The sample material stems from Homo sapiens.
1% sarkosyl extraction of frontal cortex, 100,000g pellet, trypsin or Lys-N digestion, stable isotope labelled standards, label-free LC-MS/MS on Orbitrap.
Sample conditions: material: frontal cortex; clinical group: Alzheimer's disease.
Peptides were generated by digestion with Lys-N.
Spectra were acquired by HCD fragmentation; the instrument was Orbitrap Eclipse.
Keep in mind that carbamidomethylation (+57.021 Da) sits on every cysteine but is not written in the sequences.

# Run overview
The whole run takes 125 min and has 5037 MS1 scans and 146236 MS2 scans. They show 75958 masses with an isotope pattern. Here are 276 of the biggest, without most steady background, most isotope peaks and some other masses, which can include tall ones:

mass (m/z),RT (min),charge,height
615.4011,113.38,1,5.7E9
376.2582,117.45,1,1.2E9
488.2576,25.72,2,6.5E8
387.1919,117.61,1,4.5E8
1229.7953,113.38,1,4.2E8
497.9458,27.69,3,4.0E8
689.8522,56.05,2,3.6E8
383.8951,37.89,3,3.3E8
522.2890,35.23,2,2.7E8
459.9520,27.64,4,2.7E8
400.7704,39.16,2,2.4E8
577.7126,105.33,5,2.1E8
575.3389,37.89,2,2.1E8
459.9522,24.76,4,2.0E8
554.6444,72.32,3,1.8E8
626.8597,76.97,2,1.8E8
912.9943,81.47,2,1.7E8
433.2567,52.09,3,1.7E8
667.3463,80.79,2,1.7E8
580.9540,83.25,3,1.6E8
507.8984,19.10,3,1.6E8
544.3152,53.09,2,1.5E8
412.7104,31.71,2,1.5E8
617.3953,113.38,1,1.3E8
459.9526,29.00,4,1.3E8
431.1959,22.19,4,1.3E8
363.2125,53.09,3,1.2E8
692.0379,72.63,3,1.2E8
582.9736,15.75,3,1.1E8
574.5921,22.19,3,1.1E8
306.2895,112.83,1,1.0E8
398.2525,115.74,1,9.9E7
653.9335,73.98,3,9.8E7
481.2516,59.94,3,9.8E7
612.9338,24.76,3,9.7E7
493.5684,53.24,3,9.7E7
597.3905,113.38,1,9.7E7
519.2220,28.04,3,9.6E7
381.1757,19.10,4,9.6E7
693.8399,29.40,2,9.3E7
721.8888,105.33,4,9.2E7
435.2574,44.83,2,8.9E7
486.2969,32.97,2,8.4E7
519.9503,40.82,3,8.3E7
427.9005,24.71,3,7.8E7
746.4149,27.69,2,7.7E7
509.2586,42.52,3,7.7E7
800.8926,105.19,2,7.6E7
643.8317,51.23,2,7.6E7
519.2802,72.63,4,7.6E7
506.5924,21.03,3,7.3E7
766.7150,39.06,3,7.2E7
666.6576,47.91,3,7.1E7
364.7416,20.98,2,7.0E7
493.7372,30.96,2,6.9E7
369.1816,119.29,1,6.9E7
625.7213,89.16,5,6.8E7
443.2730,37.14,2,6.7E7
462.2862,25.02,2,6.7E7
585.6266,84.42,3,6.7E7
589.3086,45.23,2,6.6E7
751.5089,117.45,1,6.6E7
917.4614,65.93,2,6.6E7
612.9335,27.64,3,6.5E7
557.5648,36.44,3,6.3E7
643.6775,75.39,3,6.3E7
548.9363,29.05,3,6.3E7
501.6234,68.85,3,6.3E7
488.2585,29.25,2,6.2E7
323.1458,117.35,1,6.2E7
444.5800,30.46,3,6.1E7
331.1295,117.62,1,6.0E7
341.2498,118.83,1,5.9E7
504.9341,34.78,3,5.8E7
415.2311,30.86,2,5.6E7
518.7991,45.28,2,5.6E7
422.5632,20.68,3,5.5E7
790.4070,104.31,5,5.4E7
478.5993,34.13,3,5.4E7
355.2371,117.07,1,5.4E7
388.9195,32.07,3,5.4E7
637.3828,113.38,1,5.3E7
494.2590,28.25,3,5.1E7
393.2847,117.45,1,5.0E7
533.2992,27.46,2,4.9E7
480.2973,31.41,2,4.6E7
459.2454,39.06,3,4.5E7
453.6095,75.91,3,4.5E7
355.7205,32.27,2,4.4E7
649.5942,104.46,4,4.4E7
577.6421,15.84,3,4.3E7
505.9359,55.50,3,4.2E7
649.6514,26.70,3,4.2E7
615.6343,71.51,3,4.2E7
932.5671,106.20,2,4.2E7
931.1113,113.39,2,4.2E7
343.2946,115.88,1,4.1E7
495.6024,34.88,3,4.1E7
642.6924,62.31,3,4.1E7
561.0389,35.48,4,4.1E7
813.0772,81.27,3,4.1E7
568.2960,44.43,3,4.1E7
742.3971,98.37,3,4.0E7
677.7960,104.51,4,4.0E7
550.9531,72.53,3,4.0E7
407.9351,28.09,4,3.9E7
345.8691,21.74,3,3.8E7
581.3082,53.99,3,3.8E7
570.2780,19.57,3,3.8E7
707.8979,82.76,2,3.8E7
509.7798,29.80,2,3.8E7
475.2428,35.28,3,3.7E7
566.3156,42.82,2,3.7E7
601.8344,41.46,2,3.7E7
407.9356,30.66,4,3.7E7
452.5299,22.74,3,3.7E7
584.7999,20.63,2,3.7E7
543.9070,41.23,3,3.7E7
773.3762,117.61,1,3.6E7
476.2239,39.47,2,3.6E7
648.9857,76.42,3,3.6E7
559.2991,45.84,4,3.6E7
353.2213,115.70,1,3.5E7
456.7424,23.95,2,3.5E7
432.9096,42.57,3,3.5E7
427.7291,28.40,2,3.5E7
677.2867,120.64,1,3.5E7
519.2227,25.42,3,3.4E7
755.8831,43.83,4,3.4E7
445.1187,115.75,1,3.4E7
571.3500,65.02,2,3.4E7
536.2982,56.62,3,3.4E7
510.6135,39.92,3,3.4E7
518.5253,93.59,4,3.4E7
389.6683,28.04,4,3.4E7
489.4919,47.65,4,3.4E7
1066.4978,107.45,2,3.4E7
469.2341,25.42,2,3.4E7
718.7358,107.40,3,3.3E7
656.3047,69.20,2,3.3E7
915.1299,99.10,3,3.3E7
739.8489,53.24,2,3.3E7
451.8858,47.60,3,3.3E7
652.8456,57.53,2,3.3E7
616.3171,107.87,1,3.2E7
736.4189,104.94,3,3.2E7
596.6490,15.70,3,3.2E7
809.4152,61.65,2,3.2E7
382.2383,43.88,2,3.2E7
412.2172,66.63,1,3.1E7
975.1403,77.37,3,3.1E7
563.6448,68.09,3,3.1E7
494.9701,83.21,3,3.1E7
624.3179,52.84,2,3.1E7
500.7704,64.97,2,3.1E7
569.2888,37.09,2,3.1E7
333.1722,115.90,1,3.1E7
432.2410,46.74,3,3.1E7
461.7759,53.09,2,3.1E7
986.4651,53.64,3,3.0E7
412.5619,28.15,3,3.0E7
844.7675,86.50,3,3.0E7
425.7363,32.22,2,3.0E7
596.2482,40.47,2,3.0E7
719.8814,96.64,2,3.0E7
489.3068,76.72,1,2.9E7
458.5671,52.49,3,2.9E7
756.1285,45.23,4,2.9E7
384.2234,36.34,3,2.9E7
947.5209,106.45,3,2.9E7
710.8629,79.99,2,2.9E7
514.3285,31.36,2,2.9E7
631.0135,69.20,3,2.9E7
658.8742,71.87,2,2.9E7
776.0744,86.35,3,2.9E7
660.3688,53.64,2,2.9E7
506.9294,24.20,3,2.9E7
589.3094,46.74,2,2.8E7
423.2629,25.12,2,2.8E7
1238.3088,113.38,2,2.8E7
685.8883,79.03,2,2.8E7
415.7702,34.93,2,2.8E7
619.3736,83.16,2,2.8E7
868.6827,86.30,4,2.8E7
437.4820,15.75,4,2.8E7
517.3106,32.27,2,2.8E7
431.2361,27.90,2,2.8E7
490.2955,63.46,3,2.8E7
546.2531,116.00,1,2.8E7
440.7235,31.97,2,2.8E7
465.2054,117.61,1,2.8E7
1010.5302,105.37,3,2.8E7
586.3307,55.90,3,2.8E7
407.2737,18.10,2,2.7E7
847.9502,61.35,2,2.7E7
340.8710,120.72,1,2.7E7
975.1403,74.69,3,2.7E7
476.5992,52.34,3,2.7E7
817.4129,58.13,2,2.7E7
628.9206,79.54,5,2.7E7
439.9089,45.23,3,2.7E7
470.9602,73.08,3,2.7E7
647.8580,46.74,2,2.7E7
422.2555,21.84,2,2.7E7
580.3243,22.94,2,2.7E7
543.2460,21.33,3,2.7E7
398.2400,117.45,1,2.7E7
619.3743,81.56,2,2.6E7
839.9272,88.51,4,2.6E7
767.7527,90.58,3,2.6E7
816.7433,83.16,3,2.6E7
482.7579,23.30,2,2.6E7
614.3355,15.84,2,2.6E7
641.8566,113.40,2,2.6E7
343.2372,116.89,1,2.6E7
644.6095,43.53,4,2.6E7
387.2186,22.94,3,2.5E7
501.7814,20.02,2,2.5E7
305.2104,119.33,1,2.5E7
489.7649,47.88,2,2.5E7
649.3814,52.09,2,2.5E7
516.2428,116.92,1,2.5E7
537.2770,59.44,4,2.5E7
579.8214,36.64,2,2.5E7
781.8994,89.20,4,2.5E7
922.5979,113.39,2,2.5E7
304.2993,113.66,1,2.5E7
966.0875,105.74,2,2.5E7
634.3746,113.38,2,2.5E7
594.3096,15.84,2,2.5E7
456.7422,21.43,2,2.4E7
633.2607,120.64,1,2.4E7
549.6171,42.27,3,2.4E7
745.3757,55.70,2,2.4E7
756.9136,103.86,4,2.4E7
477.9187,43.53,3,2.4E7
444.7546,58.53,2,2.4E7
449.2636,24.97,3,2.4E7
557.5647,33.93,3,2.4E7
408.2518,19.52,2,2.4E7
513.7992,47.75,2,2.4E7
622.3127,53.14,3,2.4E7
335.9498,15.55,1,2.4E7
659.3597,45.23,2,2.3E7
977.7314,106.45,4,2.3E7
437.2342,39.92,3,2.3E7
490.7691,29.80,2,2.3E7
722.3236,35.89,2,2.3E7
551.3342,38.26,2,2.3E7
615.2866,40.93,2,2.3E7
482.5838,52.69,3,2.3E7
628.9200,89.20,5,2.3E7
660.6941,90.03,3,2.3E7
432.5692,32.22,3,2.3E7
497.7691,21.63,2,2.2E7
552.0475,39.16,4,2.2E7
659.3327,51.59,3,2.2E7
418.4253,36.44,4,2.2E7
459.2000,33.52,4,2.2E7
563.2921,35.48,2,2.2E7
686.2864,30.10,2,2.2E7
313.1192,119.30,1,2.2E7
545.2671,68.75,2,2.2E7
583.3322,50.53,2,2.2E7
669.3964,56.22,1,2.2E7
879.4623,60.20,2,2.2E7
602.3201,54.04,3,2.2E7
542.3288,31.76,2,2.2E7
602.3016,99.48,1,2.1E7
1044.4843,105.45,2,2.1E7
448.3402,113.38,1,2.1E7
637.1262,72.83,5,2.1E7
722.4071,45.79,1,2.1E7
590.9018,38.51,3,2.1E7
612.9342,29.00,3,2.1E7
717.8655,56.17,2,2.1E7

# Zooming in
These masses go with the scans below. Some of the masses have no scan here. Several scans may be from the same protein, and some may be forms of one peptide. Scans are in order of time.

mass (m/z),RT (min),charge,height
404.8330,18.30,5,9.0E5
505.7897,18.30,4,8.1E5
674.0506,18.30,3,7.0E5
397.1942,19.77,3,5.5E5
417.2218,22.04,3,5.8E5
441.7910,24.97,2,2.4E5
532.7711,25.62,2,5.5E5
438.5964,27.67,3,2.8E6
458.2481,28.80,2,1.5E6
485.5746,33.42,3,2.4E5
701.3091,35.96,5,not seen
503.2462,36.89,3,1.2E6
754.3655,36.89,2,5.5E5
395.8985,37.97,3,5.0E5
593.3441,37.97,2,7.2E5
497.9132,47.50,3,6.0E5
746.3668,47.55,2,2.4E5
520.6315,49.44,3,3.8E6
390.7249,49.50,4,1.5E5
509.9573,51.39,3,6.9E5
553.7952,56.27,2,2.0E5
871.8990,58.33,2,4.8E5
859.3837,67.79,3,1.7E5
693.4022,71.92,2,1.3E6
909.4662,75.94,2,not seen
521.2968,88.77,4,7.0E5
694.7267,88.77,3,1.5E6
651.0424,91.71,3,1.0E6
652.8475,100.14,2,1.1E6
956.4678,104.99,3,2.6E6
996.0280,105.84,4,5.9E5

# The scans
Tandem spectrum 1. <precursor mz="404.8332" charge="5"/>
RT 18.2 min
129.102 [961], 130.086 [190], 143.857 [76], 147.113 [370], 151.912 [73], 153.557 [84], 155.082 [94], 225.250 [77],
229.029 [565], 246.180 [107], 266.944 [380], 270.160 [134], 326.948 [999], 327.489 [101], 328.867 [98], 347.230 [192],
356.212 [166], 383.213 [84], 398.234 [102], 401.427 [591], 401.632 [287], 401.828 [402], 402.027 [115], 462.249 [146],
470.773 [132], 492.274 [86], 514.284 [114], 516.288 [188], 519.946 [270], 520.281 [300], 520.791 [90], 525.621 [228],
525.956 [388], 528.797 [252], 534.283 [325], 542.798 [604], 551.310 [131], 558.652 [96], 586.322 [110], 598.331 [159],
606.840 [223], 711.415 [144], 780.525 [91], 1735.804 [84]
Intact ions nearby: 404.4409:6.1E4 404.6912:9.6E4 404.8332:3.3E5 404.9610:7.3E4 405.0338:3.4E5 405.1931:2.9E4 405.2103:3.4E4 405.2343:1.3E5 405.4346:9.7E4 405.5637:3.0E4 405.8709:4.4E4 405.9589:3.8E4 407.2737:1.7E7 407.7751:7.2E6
Ion assignments: 129.102: y1-H2O, 130.086: y1-NH3, 147.113: y1, 246.180: y2, 270.160: y8 3+, 347.230: y3, 356.212: y7 2+, 401.427: parent-NH3 5+, 401.632: parent-NH3 5+ isotope, 462.249: b8-NH3 2+, 470.773: b8 2+, 514.284: b9 2+, 525.621: b15 3+, 525.956: b15 3+ isotope, 534.283: b10-NH3 2+, 542.798: b10 2+, 558.652: b16 3+, 598.331: b11-NH3 2+, 606.840: b11 2+, 711.415: y7
Leading candidate: KRAVAREESGKPGAHVTVK [near certain]

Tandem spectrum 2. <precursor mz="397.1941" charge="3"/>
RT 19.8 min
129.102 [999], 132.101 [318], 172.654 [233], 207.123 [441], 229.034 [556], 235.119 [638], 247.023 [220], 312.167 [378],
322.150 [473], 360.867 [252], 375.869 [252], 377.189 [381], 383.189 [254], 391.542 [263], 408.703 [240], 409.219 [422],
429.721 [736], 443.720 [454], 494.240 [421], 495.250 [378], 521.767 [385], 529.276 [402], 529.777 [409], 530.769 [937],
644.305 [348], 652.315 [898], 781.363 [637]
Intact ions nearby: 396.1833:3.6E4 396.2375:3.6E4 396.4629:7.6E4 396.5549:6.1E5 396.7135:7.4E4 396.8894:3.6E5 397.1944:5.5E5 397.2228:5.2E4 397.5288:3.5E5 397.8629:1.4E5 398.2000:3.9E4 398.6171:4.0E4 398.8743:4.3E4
Ion assignments: 312.167: y3, 322.150: SHP internal, 409.219: y4, 495.250: y9 2+, 521.767: y10-H2O 2+, 530.769: y10 2+, 644.305: b6, 781.363: b7
Leading candidate: [Acetyl]-SAARESHPHGV [very likely]

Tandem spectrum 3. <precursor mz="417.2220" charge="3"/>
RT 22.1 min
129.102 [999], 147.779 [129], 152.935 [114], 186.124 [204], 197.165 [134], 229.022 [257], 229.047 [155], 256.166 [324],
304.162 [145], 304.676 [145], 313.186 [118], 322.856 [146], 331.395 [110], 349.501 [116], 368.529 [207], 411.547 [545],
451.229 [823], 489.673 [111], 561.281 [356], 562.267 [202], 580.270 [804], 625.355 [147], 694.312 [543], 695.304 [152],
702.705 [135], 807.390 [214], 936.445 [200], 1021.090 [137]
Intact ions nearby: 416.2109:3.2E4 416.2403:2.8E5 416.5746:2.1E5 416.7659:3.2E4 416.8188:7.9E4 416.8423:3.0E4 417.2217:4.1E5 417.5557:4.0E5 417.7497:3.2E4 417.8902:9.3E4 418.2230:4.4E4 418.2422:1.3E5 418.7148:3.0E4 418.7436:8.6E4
Ion assignments: 186.124: b2, 304.162: y2, 411.547: parent-NH3 3+, 451.229: y3, 561.281: y9 2+, 562.267: y4-H2O, 580.270: y4, 694.312: y5, 807.390: y6, 936.445: y7
Leading candidate: KGKELNEFRE [near certain]

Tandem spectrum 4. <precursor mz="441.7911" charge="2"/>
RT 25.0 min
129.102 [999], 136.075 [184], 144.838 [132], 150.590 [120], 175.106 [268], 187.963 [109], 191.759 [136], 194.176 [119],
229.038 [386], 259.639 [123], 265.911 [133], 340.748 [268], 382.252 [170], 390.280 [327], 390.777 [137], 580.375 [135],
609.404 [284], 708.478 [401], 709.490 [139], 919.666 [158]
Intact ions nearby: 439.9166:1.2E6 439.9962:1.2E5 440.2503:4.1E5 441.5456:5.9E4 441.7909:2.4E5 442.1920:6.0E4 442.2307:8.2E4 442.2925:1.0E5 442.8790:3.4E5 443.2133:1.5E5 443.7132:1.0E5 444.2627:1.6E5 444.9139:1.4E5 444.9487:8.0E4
Ion assignments: 175.106: y2, 382.252: b4, 609.404: b6, 708.478: b7
Leading candidate: KGPVKVVVG [very likely]

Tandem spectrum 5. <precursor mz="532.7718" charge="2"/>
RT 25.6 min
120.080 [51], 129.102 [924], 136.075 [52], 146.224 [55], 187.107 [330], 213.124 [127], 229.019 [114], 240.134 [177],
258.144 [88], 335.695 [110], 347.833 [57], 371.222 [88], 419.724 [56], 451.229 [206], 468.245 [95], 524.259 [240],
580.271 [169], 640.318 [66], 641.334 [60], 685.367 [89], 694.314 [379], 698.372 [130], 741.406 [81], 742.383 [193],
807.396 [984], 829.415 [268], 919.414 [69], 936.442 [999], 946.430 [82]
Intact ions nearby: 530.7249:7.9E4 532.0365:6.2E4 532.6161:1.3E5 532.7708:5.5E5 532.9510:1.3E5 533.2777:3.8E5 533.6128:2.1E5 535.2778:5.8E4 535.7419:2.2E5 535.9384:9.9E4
Compared with scan 3, this peptide measures about 185.12 Da lighter. Recurring here: that scan's y3, y4, y5, y6 and y7.
Ion assignments: 120.080: Imm-F, 240.134: b2-H2O, 258.144: b2, 451.229: y3, 468.245: b4-NH3, 524.259: parent-NH3 2+, 580.271: y4, 694.314: y5, 807.396: y6, 919.414: y7-NH3, 936.442: y7
Leading candidate: KELNEFRE [near certain]

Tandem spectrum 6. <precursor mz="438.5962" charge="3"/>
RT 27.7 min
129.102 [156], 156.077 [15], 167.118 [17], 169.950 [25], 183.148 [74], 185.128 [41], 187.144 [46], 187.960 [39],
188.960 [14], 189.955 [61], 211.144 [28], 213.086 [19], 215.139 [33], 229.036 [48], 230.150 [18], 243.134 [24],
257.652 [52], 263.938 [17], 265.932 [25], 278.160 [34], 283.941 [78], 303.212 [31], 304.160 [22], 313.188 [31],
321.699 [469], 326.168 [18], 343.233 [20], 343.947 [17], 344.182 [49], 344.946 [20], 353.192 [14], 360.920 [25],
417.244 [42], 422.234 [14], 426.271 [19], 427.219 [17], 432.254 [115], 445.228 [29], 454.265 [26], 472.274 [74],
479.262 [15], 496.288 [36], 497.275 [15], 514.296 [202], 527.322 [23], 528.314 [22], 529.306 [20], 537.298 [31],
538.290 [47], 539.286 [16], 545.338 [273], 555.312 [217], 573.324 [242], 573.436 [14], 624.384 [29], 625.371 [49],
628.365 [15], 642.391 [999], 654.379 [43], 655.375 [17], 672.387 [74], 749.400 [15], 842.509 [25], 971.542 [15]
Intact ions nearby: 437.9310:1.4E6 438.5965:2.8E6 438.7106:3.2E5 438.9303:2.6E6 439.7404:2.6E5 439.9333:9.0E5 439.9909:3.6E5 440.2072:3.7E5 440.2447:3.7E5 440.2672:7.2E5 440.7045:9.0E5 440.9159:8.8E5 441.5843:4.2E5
Ion assignments: 129.102: y1-H2O, 183.148: PL-CO internal, 187.144: TL-CO internal, 211.144: PL internal, 215.139: TL internal, 230.150: b2, 243.134: LE internal, 278.160: b5-H2O 2+, 303.212: y2, 313.188: y5-NH3 2+, 321.699: y5 2+, 326.168: TLE-H2O internal, 343.233: b3, 344.182: TLE internal, 427.219: ETVP internal, 432.254: y3, 445.228: TLET internal, 454.265: b4-H2O, 472.274: b4, 496.288: PLER internal, 527.322: y4-H2O, 528.314: y4-NH3, 545.338: y4, 555.312: b5-H2O, 573.324: b5, 624.384: y5-H2O, 625.371: y5-NH3, 642.391: y5, 654.379: b6-H2O, 672.387: b6, 842.509: y7, 971.542: y8
Leading candidate: KTLETVPLERK [near certain]

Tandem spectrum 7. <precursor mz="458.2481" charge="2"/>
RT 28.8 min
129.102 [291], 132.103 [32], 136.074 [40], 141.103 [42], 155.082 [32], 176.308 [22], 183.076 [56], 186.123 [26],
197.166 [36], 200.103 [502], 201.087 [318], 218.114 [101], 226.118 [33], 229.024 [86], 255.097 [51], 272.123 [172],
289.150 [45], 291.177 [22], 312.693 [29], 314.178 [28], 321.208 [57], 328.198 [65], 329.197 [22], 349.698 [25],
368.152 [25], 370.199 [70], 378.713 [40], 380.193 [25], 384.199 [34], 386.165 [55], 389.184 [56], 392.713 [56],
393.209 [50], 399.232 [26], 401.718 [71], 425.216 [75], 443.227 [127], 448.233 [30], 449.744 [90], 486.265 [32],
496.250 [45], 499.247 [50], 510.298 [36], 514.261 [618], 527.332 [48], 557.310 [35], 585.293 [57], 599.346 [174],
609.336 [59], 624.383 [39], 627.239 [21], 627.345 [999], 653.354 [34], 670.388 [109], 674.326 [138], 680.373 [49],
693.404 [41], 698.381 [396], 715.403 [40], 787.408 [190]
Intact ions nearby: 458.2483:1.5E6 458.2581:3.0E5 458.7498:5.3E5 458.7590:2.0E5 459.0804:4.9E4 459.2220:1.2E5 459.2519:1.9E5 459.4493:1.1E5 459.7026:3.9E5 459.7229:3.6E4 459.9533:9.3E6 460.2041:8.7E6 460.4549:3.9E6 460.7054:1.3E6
Ion assignments: 186.123: b2, 200.103: y2-H2O, 201.087: y2-NH3, 218.114: y2, 272.123: y3-NH3, 289.150: y3, 314.178: b7 2+, 328.198: b4, 349.698: b8 2+, 425.216: b5-H2O, 443.227: b5, 486.265: a6, 496.250: b6-H2O, 514.261: b6, 609.336: b7-H2O, 627.345: b7, 670.388: a8, 680.373: b8-H2O, 698.381: b8
Leading candidate: KGAADAIAQA [near certain]

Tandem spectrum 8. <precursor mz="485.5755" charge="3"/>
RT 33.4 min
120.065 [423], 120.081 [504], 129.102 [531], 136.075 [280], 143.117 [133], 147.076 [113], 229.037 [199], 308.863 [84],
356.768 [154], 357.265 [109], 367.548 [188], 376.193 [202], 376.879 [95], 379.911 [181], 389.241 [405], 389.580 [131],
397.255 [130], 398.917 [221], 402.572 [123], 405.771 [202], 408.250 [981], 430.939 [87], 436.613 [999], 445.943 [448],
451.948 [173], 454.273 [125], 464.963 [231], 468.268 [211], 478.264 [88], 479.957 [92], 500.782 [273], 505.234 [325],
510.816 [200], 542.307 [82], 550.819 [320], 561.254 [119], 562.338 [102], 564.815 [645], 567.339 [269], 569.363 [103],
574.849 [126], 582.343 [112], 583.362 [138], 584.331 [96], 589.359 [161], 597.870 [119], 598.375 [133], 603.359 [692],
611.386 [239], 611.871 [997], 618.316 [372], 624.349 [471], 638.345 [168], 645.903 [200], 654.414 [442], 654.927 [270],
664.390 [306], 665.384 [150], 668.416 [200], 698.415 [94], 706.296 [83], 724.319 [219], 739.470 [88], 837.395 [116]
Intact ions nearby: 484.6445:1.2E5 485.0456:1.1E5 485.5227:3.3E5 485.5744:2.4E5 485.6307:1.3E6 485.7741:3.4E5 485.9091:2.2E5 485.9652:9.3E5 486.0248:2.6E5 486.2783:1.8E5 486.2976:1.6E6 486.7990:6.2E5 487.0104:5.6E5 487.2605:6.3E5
Ion assignments: 136.075: Imm-Y, 376.193: y3, 505.234: y4, 561.254: b5, 618.316: y5, 706.296: b6-H2O, 724.319: b6, 837.395: b7
Leading candidate: KEESSYILESNR [very likely]

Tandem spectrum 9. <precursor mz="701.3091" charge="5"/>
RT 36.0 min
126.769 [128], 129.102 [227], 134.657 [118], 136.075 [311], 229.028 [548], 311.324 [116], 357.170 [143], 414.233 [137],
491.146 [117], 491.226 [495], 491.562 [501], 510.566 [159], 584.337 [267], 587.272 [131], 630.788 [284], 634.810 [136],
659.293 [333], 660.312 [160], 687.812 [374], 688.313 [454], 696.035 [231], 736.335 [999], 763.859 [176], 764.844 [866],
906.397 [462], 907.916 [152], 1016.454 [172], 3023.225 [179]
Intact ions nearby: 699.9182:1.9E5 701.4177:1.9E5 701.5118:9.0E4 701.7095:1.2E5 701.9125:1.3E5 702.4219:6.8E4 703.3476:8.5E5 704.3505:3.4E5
Ion assignments: 136.075: Imm-Y, 491.226: y16 3+, 491.562: y16 3+ isotope, 587.272: y12 2+, 630.788: y13 2+, 659.293: y14 2+, 687.812: y15 2+, 688.313: y15 2+ isotope, 736.335: y16 2+, 764.844: y17 2+, 906.397: b19 2+
Leading candidate: KSGNFGGSRNM[Oxidation]GGPYGGGNYGPGGSGGSGGYGGRSRY [toss-up]

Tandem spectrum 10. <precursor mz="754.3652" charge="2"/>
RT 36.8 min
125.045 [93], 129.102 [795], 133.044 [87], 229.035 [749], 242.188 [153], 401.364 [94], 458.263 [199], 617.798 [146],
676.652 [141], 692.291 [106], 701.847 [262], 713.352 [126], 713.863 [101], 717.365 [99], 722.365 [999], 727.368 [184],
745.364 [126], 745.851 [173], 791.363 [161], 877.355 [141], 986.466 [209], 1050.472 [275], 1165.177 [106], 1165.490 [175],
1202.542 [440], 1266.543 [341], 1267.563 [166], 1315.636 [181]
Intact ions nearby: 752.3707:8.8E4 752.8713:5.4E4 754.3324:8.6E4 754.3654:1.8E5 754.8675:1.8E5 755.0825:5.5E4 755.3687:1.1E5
Ion assignments: 133.044: Imm-C(cam), 242.188: b2, 458.263: b4, 617.798: b10 2+, 692.291: y6, 701.847: b12 2+, 717.365: b6, 722.365: parent-CH4SO 2+, 727.368: y7-CH4SO, 745.364: parent-H2O 2+, 745.851: parent-NH3 2+, 791.363: y7, 986.466: y9-CH4SO, 1050.472: y9, 1165.490: y10, 1202.542: y11-CH4SO, 1266.543: y11, 1315.636: y12-CH4SO
Leading candidate: KLTDCVVM[Oxidation]RDPAS [near certain]

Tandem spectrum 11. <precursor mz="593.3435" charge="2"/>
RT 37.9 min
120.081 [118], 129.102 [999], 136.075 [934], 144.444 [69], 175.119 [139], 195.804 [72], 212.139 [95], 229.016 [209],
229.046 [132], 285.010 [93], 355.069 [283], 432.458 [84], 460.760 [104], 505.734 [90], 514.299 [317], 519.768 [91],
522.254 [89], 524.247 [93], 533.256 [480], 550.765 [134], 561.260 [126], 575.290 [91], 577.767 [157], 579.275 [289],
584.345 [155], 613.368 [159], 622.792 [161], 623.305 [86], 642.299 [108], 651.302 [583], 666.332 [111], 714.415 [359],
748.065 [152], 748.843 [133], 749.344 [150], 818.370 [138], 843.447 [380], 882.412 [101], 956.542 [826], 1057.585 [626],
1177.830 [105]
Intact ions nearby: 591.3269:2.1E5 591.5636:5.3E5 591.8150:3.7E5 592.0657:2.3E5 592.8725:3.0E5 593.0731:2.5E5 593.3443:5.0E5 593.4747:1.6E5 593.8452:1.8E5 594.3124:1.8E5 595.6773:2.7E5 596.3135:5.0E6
Against scan 6, this peptide measures about 128.09 Da lighter. Moved by the same mass: that scan's y2 to 175.119 (y1 here), y5 to 514.299 (y4 here), y7 to 714.415 (y6 here).
Ion assignments: 175.119: y1, 212.139: b2-H2O, 514.299: y4, 584.345: parent-H2O 2+, 613.368: y5, 714.415: y6, 956.542: y8, 1057.585: y9
Leading candidate: KTLETVPLER [near certain]

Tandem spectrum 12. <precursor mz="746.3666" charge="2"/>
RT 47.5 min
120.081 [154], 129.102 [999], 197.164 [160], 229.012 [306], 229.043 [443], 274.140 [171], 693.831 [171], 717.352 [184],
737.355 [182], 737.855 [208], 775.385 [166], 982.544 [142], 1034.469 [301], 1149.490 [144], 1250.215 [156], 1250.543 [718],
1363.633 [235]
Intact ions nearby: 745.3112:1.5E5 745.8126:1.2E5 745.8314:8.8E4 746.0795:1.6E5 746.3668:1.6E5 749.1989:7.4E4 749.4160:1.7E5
Compared with scan 10, the neutral mass is about 16.00 Da lighter. The peaks in common include scan 10's b6. Moved by the same mass, divided by the ion's charge: that scan's b12 2+ to 693.831, y9 to 1034.469, y10 to 1149.490, y11 to 1250.543.
Ion assignments: 274.140: y3, 693.831: b12 2+, 717.352: b6, 737.355: parent-H2O 2+, 737.855: parent-NH3 2+, 775.385: y7, 1034.469: y9, 1149.490: y10, 1250.543: y11, 1363.633: y12
Leading candidate: KLTDCVVMRDPAS [near certain]

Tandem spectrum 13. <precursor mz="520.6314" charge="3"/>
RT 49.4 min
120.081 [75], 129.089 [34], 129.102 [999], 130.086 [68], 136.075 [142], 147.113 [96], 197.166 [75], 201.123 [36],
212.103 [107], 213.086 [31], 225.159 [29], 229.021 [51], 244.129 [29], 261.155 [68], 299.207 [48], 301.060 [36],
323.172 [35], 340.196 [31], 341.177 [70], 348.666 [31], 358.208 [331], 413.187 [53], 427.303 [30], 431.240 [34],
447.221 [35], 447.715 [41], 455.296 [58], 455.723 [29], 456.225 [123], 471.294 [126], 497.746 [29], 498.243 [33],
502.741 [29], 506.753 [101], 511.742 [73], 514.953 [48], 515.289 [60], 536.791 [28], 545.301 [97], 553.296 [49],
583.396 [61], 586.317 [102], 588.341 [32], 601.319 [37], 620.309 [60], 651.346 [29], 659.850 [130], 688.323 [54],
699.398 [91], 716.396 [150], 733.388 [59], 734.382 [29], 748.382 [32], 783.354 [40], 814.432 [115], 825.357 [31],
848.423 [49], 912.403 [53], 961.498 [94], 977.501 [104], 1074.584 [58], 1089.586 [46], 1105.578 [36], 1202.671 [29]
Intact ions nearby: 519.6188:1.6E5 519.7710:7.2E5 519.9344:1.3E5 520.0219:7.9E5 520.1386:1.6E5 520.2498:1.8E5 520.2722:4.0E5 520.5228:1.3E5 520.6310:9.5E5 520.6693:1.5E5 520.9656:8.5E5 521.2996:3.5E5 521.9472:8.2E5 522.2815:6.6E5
Ion assignments: 129.102: y1-H2O, 130.086: y1-NH3, 136.075: Imm-Y, 147.113: y1, 212.103: PN internal, 225.159: b2-NH3, 244.129: y2-NH3, 261.155: y2, 299.207: b3, 340.196: y3-H2O, 341.177: y3-NH3, 358.208: y3, 427.303: a5, 431.240: b8 2+, 455.296: b5, 471.294: y4, 514.953: parent-NH3 3+, 515.289: parent-NH3 3+ isotope, 536.791: b10-NH3 2+, 545.301: b10 2+, 553.296: y9 2+, 583.396: b6, 586.317: y5, 651.346: y12-NH3 2+, 659.850: y12 2+, 699.398: y6, 716.396: y13 2+, 814.432: y7, 977.501: y8, 1089.586: b10, 1105.578: y9, 1202.671: b11
Leading candidate: KLGGVKYDIDLPNK [near certain]

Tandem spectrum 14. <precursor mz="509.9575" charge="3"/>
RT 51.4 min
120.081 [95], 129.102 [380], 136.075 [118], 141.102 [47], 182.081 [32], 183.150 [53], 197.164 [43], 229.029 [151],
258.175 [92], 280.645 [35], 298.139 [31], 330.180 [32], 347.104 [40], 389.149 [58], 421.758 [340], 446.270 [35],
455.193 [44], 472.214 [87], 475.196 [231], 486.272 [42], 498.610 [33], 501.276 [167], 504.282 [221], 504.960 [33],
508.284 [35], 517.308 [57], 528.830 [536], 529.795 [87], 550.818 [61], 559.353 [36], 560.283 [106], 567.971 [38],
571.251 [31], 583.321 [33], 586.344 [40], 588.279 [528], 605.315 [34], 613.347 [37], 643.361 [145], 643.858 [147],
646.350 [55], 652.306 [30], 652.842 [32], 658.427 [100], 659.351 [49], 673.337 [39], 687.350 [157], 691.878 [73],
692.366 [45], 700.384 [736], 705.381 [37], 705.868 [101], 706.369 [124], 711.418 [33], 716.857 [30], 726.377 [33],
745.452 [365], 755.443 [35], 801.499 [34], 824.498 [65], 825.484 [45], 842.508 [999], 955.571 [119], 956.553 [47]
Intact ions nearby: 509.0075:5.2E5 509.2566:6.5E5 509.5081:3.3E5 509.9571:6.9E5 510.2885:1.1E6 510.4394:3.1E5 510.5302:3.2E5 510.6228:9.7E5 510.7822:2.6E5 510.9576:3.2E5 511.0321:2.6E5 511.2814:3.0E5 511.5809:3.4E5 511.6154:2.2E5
Ion assignments: 446.270: y4, 455.193: b4-NH3, 472.214: b4, 504.282: parent-NH3 3+, 528.830: y9 2+, 559.353: y5, 586.344: y10 2+, 643.361: y11 2+, 643.858: y11 2+ isotope, 691.878: y12-NH3 2+, 700.384: y12 2+
Leading candidate: KNNDVRLELSRLA [near certain]

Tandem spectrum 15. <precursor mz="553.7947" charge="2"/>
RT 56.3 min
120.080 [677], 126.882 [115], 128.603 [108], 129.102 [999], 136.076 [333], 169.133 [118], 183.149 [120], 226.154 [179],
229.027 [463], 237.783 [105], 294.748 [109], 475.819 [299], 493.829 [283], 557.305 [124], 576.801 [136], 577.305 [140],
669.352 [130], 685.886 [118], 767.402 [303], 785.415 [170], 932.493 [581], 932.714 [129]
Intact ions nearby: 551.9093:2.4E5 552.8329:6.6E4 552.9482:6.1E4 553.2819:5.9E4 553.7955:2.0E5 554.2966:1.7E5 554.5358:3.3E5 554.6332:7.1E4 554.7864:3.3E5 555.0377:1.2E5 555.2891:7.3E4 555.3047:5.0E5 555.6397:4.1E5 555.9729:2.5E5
Ion assignments: 120.080: Imm-F, 767.402: y8, 785.415: b9, 932.493: b10
Leading candidate: KGGPGSTLSFVG [very likely]

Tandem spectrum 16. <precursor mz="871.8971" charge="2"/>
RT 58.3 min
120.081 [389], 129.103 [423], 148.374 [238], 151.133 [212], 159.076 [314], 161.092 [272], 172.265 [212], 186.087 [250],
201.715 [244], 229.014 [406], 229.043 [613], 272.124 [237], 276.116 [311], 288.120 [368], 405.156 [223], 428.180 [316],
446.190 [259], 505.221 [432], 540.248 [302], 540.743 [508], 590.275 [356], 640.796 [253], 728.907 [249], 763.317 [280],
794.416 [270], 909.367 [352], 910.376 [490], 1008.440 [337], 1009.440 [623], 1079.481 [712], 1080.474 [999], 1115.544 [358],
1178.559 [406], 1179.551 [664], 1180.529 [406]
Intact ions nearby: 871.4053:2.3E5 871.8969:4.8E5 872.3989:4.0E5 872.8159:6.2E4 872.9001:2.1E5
Ion assignments: 120.081: Imm-F, 161.092: y2, 446.190: y5-NH3, 505.221: b8 2+, 540.743: b9 2+, 590.275: b10 2+, 640.796: b11 2+, 910.376: b7, 1009.440: b8, 1080.474: b9, 1115.544: b10-CH4SO, 1179.551: b10
Leading candidate: KM[Oxidation]DENEFVAVTSTNAA [very likely]

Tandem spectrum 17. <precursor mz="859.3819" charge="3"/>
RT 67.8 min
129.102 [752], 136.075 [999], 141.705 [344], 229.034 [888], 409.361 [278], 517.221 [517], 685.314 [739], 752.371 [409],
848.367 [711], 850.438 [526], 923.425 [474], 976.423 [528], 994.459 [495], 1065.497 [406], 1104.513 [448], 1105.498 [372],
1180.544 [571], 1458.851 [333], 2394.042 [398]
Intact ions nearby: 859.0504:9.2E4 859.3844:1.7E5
Ion assignments: 136.075: Imm-Y, 517.221: b5, 685.314: b7, 848.367: b8, 923.425: y7, 976.423: b9, 994.459: y8, 1065.497: y9, 1104.513: b10, 1180.544: y10, 2394.042: b21
Leading candidate: KGESDPAYQQYQDAANNLREDY at M+1 [very likely]

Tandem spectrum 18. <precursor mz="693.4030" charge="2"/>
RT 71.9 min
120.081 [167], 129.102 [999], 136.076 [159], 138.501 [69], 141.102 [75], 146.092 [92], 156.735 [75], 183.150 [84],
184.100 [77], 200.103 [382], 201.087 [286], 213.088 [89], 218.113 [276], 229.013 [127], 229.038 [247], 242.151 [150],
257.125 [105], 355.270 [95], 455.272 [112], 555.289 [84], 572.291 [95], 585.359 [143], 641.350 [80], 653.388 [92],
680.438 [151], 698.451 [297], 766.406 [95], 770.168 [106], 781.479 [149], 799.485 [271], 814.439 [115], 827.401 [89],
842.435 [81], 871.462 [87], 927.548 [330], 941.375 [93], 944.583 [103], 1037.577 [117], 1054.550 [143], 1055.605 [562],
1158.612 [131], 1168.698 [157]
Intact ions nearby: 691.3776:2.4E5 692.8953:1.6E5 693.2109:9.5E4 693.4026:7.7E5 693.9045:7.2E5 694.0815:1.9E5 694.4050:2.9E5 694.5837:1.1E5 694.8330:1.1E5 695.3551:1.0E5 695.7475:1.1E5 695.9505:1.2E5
Ion assignments: 200.103: y2-H2O, 201.087: y2-NH3, 218.113: y2, 355.270: b3, 455.272: b8-H2O 2+, 585.359: b5, 680.438: b6-H2O, 698.451: b6, 781.479: b7-H2O, 799.485: b7, 927.548: b8, 1055.605: b9, 1168.698: b10
Leading candidate: KIIETLTQQLQA [near certain]

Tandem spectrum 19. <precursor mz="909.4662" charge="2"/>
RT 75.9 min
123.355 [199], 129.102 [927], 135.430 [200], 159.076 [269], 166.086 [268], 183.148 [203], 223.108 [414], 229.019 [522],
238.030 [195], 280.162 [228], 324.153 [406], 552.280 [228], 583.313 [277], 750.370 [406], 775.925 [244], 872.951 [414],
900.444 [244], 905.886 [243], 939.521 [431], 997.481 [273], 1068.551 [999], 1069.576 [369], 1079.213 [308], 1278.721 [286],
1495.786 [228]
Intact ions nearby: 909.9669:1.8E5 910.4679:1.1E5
Ion assignments: 166.086: y1, 223.108: y2, 324.153: y3, 583.313: b11 2+, 750.370: y7, 939.521: b9, 1068.551: b10, 1278.721: b12
Leading candidate: KIIQGQGVDEPLSETGF [very likely]

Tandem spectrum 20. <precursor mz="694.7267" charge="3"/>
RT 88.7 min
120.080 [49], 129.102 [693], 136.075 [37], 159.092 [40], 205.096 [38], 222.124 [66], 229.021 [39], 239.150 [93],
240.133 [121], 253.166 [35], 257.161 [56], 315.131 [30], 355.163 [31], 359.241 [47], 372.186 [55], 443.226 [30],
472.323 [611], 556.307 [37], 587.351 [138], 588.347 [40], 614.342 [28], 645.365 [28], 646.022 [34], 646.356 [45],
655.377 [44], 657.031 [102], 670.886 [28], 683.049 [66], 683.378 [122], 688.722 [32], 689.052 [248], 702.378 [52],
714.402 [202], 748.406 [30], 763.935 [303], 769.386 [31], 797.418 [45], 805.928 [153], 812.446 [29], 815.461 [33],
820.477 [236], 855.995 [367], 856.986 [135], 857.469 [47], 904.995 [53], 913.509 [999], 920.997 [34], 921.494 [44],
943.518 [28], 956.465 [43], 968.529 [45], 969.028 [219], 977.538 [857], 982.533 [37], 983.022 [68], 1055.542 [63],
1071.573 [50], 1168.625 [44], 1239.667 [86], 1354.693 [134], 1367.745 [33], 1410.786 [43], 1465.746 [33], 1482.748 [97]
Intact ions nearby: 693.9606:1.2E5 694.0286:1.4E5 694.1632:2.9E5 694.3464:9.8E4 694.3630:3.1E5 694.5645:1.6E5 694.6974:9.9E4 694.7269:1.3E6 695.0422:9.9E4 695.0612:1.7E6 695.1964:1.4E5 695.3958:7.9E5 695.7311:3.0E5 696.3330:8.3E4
Ion assignments: 120.080: b2-H2O 2+, 239.150: b2-H2O, 240.133: b2-NH3, 257.161: b2, 315.131: QDA internal, 355.163: b3-NH3, 359.241: y3, 372.186: b3, 443.226: b4, 472.323: y4, 556.307: b5, 587.351: y5, 614.342: y10 2+, 655.377: b6, 670.886: y11 2+, 688.722: parent-H2O 3+, 689.052: parent-NH3 3+, 702.378: y6, 714.402: y12 2+, 763.935: y13 2+, 797.418: b14-NH3 2+, 805.928: b14 2+, 815.461: y7, 820.477: y14 2+, 855.995: y15 2+, 904.995: y16-NH3 2+, 913.509: y16 2+, 943.518: y8, 968.529: y17-H2O 2+, 969.028: y17-NH3 2+, 977.538: y17 2+, 1071.573: y9
Leading candidate: KQDALVSLRQQLDDLRAL [near certain]

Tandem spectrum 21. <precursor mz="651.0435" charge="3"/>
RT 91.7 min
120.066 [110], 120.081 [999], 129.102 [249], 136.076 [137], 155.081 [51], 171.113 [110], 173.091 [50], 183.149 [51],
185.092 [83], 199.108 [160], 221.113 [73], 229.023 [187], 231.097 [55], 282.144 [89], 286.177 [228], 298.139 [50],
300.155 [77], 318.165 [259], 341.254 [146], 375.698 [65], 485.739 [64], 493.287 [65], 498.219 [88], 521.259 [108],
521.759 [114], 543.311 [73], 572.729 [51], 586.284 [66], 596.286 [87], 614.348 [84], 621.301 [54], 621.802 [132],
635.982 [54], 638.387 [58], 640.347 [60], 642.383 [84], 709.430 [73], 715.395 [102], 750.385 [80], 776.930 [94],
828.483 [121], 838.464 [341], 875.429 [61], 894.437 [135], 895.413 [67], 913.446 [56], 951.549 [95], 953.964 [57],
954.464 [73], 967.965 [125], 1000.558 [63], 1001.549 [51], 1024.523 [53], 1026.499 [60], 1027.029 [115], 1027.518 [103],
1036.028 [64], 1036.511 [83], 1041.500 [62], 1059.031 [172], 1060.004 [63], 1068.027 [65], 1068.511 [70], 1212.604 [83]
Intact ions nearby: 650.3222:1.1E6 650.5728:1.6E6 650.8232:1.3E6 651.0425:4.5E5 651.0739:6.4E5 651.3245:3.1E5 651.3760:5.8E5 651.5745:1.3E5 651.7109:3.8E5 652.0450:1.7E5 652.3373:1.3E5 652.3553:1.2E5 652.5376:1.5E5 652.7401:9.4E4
Ion assignments: 171.113: y2-H2O, 286.177: y3, 341.254: b3, 638.387: b6, 642.383: y6, 709.430: b7, 776.930: b15 2+, 828.483: y8, 838.464: b8, 951.549: b9, 1000.558: y10
Leading candidate: KLVPEAAEITASVKDLPGL [near certain]

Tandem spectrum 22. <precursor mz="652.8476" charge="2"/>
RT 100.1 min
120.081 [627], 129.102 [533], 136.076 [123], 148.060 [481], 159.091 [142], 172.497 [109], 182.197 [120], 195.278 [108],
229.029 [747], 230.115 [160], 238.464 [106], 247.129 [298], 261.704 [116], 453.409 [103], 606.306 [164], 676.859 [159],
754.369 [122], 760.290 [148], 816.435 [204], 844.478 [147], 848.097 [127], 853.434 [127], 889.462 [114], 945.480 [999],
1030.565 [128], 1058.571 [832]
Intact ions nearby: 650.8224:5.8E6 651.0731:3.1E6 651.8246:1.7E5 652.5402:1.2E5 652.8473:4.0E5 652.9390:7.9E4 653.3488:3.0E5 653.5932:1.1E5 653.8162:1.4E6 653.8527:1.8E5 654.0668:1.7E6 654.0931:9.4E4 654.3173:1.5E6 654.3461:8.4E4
Ion assignments: 120.081: Imm-F, 148.060: y1, 159.091: Imm-W, 247.129: y2, 606.306: b5, 816.435: b7, 945.480: b8, 1058.571: b9
Leading candidate: KSFWGPLELVE [near certain]

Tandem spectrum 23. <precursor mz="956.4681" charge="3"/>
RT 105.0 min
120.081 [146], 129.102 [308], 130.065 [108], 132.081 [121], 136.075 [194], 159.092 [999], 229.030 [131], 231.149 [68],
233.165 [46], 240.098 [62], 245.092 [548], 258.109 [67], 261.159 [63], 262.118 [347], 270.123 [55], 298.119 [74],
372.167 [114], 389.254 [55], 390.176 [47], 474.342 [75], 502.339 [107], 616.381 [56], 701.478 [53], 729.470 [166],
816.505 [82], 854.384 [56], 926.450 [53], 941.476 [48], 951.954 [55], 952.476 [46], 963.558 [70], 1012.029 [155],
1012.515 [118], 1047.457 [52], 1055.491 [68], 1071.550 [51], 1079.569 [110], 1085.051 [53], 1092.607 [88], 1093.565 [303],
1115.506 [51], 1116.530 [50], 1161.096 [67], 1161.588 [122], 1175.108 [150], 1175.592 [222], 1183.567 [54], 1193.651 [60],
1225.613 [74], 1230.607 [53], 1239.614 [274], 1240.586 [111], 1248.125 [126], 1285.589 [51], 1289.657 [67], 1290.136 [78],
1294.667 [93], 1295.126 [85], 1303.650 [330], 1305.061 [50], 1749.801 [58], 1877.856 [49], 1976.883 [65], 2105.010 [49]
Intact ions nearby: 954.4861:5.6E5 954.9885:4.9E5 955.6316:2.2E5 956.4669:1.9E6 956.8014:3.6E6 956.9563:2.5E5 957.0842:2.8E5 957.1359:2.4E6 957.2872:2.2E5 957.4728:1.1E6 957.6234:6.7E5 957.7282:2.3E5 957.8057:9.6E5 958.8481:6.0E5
Ion assignments: 120.081: Imm-F, 136.075: Imm-Y, 159.092: Imm-W, 233.165: LF-CO internal, 240.098: EQ-H2O internal, 258.109: EQ internal, 261.159: LF internal, 262.118: y2, 372.167: y3-H2O, 389.254: b3, 390.176: y3, 474.342: a4, 502.339: b4, 616.381: b6, 729.470: b7, 816.505: b8, 963.558: b9, 1012.029: b18 2+, 1085.051: b19-NH3 2+, 1092.607: b10, 1093.565: b19 2+, 1115.506: y8, 1175.108: b20 2+, 1193.651: b11, 1230.607: b21-H2O 2+, 1239.614: b21 2+, 1295.126: b22-NH3 2+, 1303.650: b22 2+
Leading candidate: KLFIGGLSFETTEESLRNYYEQWG [near certain]

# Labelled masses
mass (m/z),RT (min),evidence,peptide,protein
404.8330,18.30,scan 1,KRAVAREESGKPGAHVTVK,HNRNPA2B1
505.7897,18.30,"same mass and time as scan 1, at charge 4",KRAVAREESGKPGAHVTVK,HNRNPA2B1
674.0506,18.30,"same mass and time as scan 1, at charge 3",KRAVAREESGKPGAHVTVK,HNRNPA2B1
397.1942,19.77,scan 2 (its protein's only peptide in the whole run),[Acetyl]-SAARESHPHGV,SMAP (rests on one peptide)
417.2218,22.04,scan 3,KGKELNEFRE,PFDN2
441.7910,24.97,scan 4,KGPVKVVVG,PDIA4
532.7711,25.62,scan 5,KELNEFRE,PFDN2
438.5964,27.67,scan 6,KTLETVPLERK,HNRNPA2B1
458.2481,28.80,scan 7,KGAADAIAQA,DPYSL4
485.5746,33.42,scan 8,KEESSYILESNR,RUFY3
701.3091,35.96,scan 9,KSGNFGGSRNM[Oxidation]GGPYGGGNYGPGGSGGSGGYGGRSRY (uncertain),"HNRNPA2B1, if the peptide is right"
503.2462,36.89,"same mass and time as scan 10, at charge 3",KLTDCVVM[Oxidation]RDPAS,HNRNPA2B1
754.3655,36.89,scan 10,KLTDCVVM[Oxidation]RDPAS,HNRNPA2B1
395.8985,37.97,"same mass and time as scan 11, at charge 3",KTLETVPLER,HNRNPA2B1
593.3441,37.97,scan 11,KTLETVPLER,HNRNPA2B1
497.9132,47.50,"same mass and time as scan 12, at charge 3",KLTDCVVMRDPAS,HNRNPA2B1
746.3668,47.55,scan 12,KLTDCVVMRDPAS,HNRNPA2B1
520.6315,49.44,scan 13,KLGGVKYDIDLPNK,ATOX1
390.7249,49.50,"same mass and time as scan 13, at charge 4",KLGGVKYDIDLPNK,ATOX1
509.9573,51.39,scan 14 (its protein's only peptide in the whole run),KNNDVRLELSRLA,NRXN1 (rests on one peptide)
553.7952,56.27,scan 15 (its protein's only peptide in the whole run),KGGPGSTLSFVG,TRIR (rests on one peptide)
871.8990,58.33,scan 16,KM[Oxidation]DENEFVAVTSTNAA,DPYSL4
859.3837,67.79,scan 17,KGESDPAYQQYQDAANNLREDY at M+1,PDIA4
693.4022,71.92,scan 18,KIIETLTQQLQA,PFDN2
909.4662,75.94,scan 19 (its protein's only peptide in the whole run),KIIQGQGVDEPLSETGF,TIGAR (rests on one peptide)
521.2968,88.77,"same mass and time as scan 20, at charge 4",KQDALVSLRQQLDDLRAL,RUFY3
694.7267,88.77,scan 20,KQDALVSLRQQLDDLRAL,RUFY3
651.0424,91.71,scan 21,KLVPEAAEITASVKDLPGL,RUFY3
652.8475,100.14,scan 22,KSFWGPLELVE,RUFY3
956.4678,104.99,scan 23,KLFIGGLSFETTEESLRNYYEQWG,HNRNPA2B1
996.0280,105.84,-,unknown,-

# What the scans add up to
- Scans 1, 6, 10, 11, 12 and 23: 5 peptides of Heterogeneous nuclear ribonucleoproteins A2/B1 (HNRNPA2B1, P22626). These scans cover residues 3-13, 22-58 and 94-112 of its 353 residues. Scan 9 may belong here too.
- Scans 3, 5 and 18: 3 peptides of Prefoldin subunit 2 (PFDN2, Q9UHV9). These scans cover residues 99-120 of its 154 residues.
- Scans 4 and 17: 2 peptides of Protein disulfide-isomerase A4 (PDIA4, P13667). These scans cover residues 313-334 and 524-532 of its 645 residues.
- Scans 7 and 16: 2 peptides of Dihydropyrimidinase-related protein 4 (DPYSL4, O14531). These scans cover residues 258-267 and 374-389 of its 572 residues.
- Scans 8, 20, 21 and 22: 4 peptides of Protein RUFY3 (RUFY3, Q7L099). These scans cover residues 127-156, 317-328 and 387-404 of its 469 residues.